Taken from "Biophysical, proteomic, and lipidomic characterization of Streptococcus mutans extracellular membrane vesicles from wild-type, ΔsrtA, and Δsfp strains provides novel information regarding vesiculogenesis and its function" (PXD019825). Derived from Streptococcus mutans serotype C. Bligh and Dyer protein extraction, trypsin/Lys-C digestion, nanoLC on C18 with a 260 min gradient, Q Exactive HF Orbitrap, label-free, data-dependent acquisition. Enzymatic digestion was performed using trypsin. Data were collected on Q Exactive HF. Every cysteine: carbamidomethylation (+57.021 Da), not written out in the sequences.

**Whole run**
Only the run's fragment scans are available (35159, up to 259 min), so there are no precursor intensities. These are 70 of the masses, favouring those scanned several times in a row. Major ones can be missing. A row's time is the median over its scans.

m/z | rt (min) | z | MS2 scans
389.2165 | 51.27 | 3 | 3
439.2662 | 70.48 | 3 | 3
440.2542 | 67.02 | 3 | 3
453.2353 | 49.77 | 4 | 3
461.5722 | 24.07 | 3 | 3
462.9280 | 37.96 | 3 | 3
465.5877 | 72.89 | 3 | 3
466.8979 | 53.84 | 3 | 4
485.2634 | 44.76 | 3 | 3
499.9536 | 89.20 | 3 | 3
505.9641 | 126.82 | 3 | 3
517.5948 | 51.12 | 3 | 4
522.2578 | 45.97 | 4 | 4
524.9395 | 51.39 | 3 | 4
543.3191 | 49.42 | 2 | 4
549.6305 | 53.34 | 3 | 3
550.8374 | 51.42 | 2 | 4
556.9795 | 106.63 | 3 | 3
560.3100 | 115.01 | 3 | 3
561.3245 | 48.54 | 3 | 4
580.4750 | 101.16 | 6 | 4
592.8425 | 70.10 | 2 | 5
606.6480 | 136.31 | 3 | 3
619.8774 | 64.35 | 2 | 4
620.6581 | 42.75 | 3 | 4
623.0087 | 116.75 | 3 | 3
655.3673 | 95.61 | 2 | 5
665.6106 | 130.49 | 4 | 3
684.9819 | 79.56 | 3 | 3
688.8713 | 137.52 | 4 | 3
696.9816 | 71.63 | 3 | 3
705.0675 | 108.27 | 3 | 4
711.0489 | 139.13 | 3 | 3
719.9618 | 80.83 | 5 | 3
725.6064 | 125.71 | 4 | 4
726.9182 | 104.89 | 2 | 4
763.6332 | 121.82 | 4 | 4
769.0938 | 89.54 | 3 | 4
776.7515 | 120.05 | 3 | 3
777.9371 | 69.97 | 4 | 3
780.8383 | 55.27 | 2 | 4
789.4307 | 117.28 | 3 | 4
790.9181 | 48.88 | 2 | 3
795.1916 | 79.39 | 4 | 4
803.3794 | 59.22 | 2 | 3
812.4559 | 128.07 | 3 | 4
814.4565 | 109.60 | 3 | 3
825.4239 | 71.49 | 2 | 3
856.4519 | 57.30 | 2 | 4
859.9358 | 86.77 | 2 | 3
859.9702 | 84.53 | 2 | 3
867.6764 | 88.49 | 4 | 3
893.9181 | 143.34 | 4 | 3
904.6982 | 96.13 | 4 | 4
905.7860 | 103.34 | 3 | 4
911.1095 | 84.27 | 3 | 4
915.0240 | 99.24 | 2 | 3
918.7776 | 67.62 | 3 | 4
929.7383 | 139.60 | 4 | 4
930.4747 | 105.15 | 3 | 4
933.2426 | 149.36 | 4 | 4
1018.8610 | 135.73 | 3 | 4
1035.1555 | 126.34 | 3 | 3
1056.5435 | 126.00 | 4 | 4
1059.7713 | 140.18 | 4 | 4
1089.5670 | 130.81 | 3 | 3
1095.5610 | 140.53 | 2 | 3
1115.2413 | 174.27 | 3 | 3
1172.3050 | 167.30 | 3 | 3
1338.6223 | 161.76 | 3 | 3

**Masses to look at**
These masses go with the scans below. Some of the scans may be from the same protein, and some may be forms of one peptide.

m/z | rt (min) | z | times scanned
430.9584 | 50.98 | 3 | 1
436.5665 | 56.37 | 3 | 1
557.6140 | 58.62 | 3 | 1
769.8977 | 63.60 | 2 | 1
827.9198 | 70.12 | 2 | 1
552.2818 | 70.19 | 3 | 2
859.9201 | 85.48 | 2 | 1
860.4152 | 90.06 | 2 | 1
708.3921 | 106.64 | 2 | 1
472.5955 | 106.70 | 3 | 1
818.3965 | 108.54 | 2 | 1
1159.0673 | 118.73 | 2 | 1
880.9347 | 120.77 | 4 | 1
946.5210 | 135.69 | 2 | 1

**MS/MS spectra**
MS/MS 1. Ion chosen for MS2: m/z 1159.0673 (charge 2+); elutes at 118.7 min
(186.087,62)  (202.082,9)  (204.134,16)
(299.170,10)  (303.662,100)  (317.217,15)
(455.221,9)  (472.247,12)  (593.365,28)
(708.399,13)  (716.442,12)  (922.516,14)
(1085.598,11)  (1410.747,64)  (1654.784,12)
Sequence: ANISNYDEPDLYTLDYLIGK (0.90)
Fragment ions:
186.087 → b2
202.082 → internal SN
204.134 → y2
299.170 → b3
317.217 → y3
593.365 → y5
708.399 → y6
922.516 → y8
1085.598 → y9
1410.747 → y12

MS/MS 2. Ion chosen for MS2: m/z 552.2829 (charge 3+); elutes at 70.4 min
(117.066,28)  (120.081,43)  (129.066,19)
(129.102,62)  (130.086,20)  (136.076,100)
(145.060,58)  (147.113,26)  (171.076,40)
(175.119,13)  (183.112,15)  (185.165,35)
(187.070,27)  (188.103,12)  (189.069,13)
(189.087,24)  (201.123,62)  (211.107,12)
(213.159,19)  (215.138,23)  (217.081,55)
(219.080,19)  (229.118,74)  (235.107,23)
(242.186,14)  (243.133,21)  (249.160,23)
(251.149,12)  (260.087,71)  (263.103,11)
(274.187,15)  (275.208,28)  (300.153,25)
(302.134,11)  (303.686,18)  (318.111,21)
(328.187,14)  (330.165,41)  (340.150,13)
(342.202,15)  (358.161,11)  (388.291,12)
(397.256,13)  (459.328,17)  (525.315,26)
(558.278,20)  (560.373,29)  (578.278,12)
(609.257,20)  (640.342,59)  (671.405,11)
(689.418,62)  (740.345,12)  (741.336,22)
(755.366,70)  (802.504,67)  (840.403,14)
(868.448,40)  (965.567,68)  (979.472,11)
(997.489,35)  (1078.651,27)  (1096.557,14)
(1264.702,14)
Sequence: SGDMGELYLETALKK (0.99)
Fragment ions:
117.066 → a2
129.102 → y1-H2O
130.086 → y1-NH3
136.076 → imm Y
145.060 → b2
147.113 → y1
260.087 → b3
275.208 → y2
300.153 → internal GEL
302.134 → internal ETA
318.111 → internal MGE
388.291 → y3
459.328 → y4
560.373 → y5
671.405 → y6-H2O
689.418 → y6
802.504 → y7
965.567 → y8
1078.651 → y9
1264.702 → y11

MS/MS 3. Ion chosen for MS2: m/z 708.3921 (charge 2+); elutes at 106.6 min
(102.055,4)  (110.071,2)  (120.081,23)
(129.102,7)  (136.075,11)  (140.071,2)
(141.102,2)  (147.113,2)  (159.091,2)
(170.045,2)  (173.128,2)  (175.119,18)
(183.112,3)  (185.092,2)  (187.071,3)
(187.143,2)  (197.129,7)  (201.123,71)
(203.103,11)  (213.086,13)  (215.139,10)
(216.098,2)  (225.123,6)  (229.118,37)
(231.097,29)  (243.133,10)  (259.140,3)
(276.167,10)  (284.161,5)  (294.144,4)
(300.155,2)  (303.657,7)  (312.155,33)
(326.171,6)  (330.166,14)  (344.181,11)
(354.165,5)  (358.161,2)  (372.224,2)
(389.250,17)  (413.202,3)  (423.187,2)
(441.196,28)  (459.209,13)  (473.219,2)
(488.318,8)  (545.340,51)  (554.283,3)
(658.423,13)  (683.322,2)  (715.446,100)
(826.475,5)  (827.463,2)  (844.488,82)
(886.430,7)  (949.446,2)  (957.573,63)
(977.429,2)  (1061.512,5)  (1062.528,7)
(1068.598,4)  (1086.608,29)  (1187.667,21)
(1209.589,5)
Sequence: DLTELEGLGVLTR (0.99)
Fragment ions:
102.055 → imm E
175.119 → y1
187.071 → internal EG
187.143 → internal LT-CO
197.129 → internal LT-H2O
201.123 → a2
203.103 → internal TE-CO
213.086 → internal TE-H2O
215.139 → internal LT
225.123 → internal EL-H2O
229.118 → b2
231.097 → internal TE
243.133 → internal EL
259.140 → y2-NH3
276.167 → y2
300.155 → internal LEG
312.155 → b3-H2O
326.171 → internal LTE-H2O
330.166 → b3
344.181 → internal LTE
372.224 → y3-NH3
389.250 → y3
441.196 → b4-H2O
459.209 → b4
488.318 → y4
545.340 → y5
554.283 → b5-H2O
658.423 → y6
683.322 → b6-H2O
715.446 → y7
826.475 → y8-H2O
827.463 → y8-NH3
844.488 → y8
957.573 → y9
1068.598 → y10-H2O
1086.608 → y10
1187.667 → y11

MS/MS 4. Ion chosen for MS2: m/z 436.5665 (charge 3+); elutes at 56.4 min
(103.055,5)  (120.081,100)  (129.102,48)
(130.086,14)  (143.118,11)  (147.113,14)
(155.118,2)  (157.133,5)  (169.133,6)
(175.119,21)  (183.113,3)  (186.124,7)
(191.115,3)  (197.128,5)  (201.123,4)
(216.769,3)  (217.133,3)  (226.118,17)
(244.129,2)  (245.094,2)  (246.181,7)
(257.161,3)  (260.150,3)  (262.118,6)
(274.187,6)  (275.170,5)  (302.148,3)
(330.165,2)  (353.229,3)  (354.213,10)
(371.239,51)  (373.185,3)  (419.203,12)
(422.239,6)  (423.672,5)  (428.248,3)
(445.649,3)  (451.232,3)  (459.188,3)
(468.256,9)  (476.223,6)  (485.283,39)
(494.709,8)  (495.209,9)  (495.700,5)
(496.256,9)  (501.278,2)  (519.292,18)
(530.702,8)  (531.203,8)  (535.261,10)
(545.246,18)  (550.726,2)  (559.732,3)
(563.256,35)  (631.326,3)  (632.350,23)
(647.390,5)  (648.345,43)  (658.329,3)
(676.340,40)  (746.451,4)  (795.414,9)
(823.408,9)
Sequence: RFDGSLFNPVR (0.99)
Fragment ions:
120.081 → imm F
169.133 → internal PV-CO
175.119 → y1
183.113 → internal SL-H2O
186.124 → y3(2+)
197.128 → internal PV
201.123 → internal SL
257.161 → y2-NH3
262.118 → internal FN
274.187 → y2
353.229 → y3-H2O
354.213 → y3-NH3
371.239 → y3
419.203 → b3
468.256 → y4-NH3
476.223 → b4
485.283 → y4
535.261 → a5
545.246 → b5-H2O
563.256 → b5
632.350 → y5
648.345 → a6
658.329 → b6-H2O
676.340 → b6
795.414 → a7
823.408 → b7
Another precursor seems to contribute: KAIDKLTDIVKPFGAK/4 at m/z 436.76, with y1 147.113, y3 275.170, y4 422.239, b4 428.248, y5 519.292, y6 647.390, y7 746.451

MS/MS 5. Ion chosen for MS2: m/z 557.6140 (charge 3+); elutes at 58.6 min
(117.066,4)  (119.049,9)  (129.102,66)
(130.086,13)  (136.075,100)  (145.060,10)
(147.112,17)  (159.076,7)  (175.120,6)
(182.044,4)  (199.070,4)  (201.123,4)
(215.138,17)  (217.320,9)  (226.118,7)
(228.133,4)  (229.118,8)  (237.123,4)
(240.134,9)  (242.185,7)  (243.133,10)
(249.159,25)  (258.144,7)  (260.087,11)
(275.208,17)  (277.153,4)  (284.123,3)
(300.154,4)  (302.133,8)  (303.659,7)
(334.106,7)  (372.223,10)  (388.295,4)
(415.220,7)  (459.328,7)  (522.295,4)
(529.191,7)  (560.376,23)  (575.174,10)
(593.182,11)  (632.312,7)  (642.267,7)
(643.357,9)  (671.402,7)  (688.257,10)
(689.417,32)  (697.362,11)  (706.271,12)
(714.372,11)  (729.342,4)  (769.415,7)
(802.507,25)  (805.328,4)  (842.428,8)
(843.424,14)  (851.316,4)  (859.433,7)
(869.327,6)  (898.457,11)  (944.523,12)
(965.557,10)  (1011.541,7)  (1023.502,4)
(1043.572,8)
Against scan 2, the neutral mass is about 15.99 Da heavier. The peaks in common include that scan's y1, y2, y3, y4, y5, y6, y7 and y8.
Sequence: SGDM(ox)GELYLETALKK (0.99)
Fragment ions:
117.066 → a2
129.102 → y1-H2O
130.086 → y1-NH3
136.075 → imm Y
145.060 → b2
147.112 → y1
215.138 → internal EL-CO
242.185 → internal LK
243.133 → internal EL
249.159 → internal LY-CO
260.087 → b3
275.208 → y2
277.153 → internal LY
284.123 → internal ETA-H2O
300.154 → internal GEL
302.133 → internal ETA
334.106 → internal M(ox)GE
388.295 → y3
415.220 → internal LETA
459.328 → y4
529.191 → b6-CH4SO
560.376 → y5
575.174 → b6-H2O
593.182 → b6
642.267 → b7-CH4SO
671.402 → y6-H2O
688.257 → b7-H2O
689.417 → y6
706.271 → b7
802.507 → y7
851.316 → b8-H2O
869.327 → b8
965.557 → y8

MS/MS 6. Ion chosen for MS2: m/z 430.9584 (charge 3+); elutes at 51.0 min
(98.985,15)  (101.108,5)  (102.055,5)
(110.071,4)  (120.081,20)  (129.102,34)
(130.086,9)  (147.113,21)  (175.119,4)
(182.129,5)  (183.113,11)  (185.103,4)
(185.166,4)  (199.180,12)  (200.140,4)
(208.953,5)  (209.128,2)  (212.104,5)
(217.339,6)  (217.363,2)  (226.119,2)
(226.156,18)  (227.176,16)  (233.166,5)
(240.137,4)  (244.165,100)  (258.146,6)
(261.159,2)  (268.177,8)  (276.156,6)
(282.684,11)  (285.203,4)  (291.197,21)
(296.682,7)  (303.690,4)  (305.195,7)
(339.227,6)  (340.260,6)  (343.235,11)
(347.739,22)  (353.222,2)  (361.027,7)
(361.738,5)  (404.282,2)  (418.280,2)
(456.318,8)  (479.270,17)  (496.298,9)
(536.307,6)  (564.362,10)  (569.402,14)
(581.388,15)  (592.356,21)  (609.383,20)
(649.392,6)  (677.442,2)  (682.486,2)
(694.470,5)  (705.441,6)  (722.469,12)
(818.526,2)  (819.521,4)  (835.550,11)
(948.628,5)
Sequence: KRPNLLLLVPK (0.99)
Fragment ions:
101.108 → a1
129.102 → y1-H2O
130.086 → y1-NH3
147.113 → y1
199.180 → internal LL-CO
212.104 → internal PN
226.156 → y2-H2O
227.176 → internal LL
240.137 → b4-NH3(2+)
244.165 → y2
268.177 → b2-NH3
285.203 → b2
296.682 → b5-NH3(2+)
305.195 → b5(2+)
340.260 → internal LLL
343.235 → y3
353.222 → b6-NH3(2+)
361.738 → b6(2+)
418.280 → b7(2+)
456.318 → y4
479.270 → b4-NH3
496.298 → b4
569.402 → y5
581.388 → a5
592.356 → b5-NH3
609.383 → b5
682.486 → y6
694.470 → a6
705.441 → b6-NH3
722.469 → b6
818.526 → b7-NH3
835.550 → b7
948.628 → b8

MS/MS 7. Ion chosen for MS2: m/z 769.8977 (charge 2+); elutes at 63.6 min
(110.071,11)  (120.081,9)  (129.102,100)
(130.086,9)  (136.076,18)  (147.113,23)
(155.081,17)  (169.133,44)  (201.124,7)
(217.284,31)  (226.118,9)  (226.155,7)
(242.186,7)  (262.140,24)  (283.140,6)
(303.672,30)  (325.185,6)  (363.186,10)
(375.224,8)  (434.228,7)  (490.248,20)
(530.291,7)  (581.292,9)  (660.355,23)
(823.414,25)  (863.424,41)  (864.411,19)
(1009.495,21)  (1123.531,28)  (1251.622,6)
Sequence: SSIKNWYGIDLDK (0.99)
Fragment ions:
129.102 → y1-H2O
130.086 → y1-NH3
136.076 → imm Y
147.113 → y1
262.140 → y2
375.224 → y3
490.248 → y4
530.291 → b5
660.355 → y6
823.414 → y7
1009.495 → y8
1123.531 → y9
1251.622 → y10

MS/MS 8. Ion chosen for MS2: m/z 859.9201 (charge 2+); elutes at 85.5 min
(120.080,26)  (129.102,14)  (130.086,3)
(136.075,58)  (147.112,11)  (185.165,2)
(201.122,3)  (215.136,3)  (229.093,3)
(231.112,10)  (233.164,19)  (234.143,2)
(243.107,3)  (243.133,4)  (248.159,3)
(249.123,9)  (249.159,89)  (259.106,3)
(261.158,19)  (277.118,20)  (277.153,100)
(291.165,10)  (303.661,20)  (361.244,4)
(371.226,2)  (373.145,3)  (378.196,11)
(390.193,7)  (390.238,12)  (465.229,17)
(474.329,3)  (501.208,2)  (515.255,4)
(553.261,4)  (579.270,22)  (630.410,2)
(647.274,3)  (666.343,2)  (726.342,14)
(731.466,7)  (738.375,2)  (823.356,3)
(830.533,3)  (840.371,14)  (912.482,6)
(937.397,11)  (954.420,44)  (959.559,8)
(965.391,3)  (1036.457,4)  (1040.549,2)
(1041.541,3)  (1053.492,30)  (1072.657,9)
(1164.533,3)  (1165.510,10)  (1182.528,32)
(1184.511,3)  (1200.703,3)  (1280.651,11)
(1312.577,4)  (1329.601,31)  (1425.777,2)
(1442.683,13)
Sequence: LYLFEVNNFNSSGSK (0.99)
Fragment ions:
120.080 → imm F
129.102 → y1-H2O
130.086 → y1-NH3
136.075 → imm Y
147.112 → y1
229.093 → internal NN
233.164 → internal LF-CO
234.143 → y2
249.159 → a2
261.158 → internal LF
277.153 → b2
291.165 → y3
378.196 → y4
390.238 → b3
465.229 → y5
553.261 → internal YLFE
579.270 → y6
666.343 → b5
726.342 → y7
823.356 → y8-NH3
840.371 → y8
937.397 → y9-NH3
954.420 → y9
1036.457 → y10-NH3
1053.492 → y10
1164.533 → y11-H2O
1165.510 → y11-NH3
1182.528 → y11
1312.577 → y12-NH3
1329.601 → y12
1442.683 → y13
Another precursor seems to contribute: EFNQQLEVTGVILTK/2 at m/z 859.97, with y2 248.159, b2 277.118, y3 361.244, y4 474.329, b5 647.274, y7 731.466, y8 830.533, y10 1072.657

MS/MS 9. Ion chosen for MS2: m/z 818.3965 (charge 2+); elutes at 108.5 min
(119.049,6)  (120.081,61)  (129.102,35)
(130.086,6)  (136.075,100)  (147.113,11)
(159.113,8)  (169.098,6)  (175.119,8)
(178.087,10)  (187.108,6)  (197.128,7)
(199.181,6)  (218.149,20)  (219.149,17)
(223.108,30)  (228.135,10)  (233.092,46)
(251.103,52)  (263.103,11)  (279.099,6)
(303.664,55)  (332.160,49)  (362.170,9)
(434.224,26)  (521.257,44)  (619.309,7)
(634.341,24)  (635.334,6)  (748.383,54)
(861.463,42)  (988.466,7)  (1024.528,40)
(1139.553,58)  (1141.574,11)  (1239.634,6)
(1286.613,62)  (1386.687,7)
Sequence: YSVFDYLNLSSEAK (0.99)
Fragment ions:
120.081 → imm F
129.102 → y1-H2O
130.086 → y1-NH3
136.075 → imm Y
147.113 → y1
159.113 → internal SV-CO
169.098 → internal SV-H2O
187.108 → internal SV
218.149 → y2
223.108 → a2
228.135 → internal LN
233.092 → b2-H2O
251.103 → b2
263.103 → internal FD
279.099 → internal DY
332.160 → b3-H2O
362.170 → internal VFD
434.224 → y4
521.257 → y5
634.341 → y6
748.383 → y7
861.463 → y8
1024.528 → y9
1139.553 → y10
1286.613 → y11

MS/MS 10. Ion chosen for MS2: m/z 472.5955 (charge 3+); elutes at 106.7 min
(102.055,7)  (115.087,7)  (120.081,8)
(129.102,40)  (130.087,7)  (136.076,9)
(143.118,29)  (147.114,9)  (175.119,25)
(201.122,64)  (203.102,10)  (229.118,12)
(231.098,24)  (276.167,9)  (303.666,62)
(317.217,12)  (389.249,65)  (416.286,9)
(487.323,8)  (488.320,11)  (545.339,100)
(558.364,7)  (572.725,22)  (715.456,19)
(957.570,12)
The same neutral mass as scan 3, in a different charge state and at about the same time. Shared peaks include scan 3's b2, y1, y2, y3, y4, y5, y7 and y9.
Sequence: DLTELEGLGVLTR (0.99)
Fragment ions:
102.055 → imm E
175.119 → y1
201.122 → a2
203.102 → internal TE-CO
229.118 → b2
231.098 → internal TE
276.167 → y2
389.249 → y3
488.320 → y4
545.339 → y5
715.456 → y7
957.570 → y9

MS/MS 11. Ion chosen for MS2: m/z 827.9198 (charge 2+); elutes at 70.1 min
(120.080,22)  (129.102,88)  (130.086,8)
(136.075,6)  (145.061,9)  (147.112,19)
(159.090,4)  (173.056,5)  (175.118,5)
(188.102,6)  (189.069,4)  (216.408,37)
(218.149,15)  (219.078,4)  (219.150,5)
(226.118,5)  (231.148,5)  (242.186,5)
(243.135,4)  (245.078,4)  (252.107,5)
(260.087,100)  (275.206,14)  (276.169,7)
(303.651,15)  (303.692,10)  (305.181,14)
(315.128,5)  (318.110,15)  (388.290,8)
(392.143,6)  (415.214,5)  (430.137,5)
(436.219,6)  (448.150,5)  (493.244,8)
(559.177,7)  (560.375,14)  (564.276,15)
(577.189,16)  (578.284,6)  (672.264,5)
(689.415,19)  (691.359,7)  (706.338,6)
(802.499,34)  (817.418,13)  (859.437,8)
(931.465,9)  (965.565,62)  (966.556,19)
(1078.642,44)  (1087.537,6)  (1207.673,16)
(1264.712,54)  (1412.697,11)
The same neutral mass as scan 2, at another charge and at about the same time. Shared peaks include scan 2's y2, y3, y5, y6, y7, y8, y9 and y11.
Sequence: SGDMGELYLETALKK (0.99)
Fragment ions:
129.102 → y1-H2O
130.086 → y1-NH3
136.075 → imm Y
145.061 → b2
147.112 → y1
173.056 → internal GD
189.069 → internal MG
242.186 → internal LK
243.135 → internal EL
260.087 → b3
275.206 → y2
318.110 → internal MGE
388.290 → y3
415.214 → internal LETA
430.137 → b5-H2O
448.150 → b5
559.177 → b6-H2O
560.375 → y5
577.189 → b6
672.264 → b7-H2O
689.415 → y6
802.499 → y7
965.565 → y8
1078.642 → y9
1207.673 → y10
1264.712 → y11

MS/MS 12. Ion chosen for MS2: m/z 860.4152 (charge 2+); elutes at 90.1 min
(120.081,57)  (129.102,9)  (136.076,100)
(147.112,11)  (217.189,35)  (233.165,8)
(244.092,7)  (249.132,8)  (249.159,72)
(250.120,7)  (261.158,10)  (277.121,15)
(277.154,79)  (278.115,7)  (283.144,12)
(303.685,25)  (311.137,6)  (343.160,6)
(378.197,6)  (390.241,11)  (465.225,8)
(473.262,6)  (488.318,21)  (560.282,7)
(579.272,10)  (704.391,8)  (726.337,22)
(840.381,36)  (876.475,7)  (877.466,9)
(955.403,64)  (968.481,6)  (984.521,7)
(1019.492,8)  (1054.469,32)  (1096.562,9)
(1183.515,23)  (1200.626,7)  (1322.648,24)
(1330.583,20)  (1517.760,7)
Against scan 8, the neutral mass is about 0.99 Da heavier. Recurring here: that scan's b2, b3, y1, y4, y5, y6, y7 and y8. Shifted by that mass: scan 8's y9 to 955.403, y10 to 1054.469, y11 to 1183.515, y12 to 1330.583.
Sequence: LYLFEVN(deam)NFNSSGSK (0.95)
Fragment ions:
120.081 → imm F
129.102 → y1-H2O
136.076 → imm Y
147.112 → y1
233.165 → internal LF-CO
249.159 → a2
261.158 → internal LF
277.154 → b2
378.197 → y4
390.241 → b3
465.225 → y5
579.272 → y6
726.337 → y7
840.381 → y8
955.403 → y9
1054.469 → y10
1183.515 → y11
1330.583 → y12

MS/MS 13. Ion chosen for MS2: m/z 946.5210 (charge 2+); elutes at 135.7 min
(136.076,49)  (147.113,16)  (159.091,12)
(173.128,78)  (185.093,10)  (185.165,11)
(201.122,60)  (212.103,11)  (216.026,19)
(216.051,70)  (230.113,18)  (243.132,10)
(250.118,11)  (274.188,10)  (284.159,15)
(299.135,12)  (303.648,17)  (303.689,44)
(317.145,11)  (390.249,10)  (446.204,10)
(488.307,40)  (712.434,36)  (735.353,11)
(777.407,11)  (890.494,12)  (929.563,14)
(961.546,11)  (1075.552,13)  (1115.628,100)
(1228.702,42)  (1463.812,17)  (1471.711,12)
Sequence: SITQSFIGEITNIVLEK (0.90)
Fragment ions:
147.113 → y1
173.128 → a2
201.122 → b2
212.103 → internal TQ-H2O
230.113 → internal TQ
243.132 → internal EI
284.159 → b3-H2O
299.135 → internal TQS-H2O
317.145 → internal TQS
488.307 → y4
777.407 → b7
929.563 → y8
1115.628 → y10
1228.702 → y11

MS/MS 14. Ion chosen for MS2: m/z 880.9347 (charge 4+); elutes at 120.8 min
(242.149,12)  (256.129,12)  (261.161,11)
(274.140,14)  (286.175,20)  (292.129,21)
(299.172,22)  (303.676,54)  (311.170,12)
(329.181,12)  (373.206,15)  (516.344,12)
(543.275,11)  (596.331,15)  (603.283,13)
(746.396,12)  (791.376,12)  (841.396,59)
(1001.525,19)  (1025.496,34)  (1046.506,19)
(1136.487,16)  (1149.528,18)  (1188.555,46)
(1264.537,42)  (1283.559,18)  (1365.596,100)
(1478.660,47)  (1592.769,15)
Sequence: IGKEDFTSFYQLSQLTALITDCQDDDKLQK (0.90)
Fragment ions:
242.149 → internal QL
286.175 → internal LTA
292.129 → internal YQ
311.170 → internal QLS-H2O
329.181 → internal QLS
516.344 → y4
543.275 → b5
746.396 → y6
791.376 → b7
1025.496 → b9
1046.506 → y18(2+)
1149.528 → y9
1188.555 → b10
1264.537 → y10
1365.596 → y11
1478.660 → y12

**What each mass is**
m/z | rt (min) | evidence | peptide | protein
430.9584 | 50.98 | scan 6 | KRPNLLLLVPK | Type-2 restriction enzyme (Q8DVI2)
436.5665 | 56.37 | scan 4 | RFDGSLFNPVR | Type-2 restriction enzyme (Q8DVI2)
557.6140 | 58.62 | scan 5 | SGDM(ox)GELYLETALKK | Type-2 restriction enzyme (Q8DVI2)
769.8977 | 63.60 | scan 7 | SSIKNWYGIDLDK | Type-2 restriction enzyme (Q8DVI2)
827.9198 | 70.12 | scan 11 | SGDMGELYLETALKK | Type-2 restriction enzyme (Q8DVI2)
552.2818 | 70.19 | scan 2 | SGDMGELYLETALKK | Type-2 restriction enzyme (Q8DVI2)
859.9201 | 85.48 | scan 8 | LYLFEVNNFNSSGSK | Type-2 restriction enzyme (Q8DVI2)
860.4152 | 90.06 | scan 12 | LYLFEVN(deam)NFNSSGSK | Type-2 restriction enzyme (Q8DVI2)
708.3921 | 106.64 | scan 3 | DLTELEGLGVLTR | lacR
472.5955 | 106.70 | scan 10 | DLTELEGLGVLTR | lacR
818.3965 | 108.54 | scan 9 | YSVFDYLNLSSEAK | Type-2 restriction enzyme (Q8DVI2)
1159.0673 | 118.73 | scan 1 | ANISNYDEPDLYTLDYLIGK | Type-2 restriction enzyme (Q8DVI2)
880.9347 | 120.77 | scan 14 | IGKEDFTSFYQLSQLTALITDCQDDDKLQK | lacR
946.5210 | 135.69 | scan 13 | SITQSFIGEITNIVLEK | lacR

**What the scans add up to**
- Scans 1, 2, 4, 5, 6, 7, 8, 9, 11 and 12: 7 peptides of Type-2 restriction enzyme (SMU_506, Q8DVI2). These scans cover residues 11-24, 50-69, 80-90, 173-187, 203-215, 221-231 and 234-248 of its 312 residues.
- Scans 3, 10, 13 and 14: 3 peptides of Lactose phosphotransferase system repressor (lacR, P26422). These scans cover residues 39-51, 149-165 and 213-242 of its 251 residues.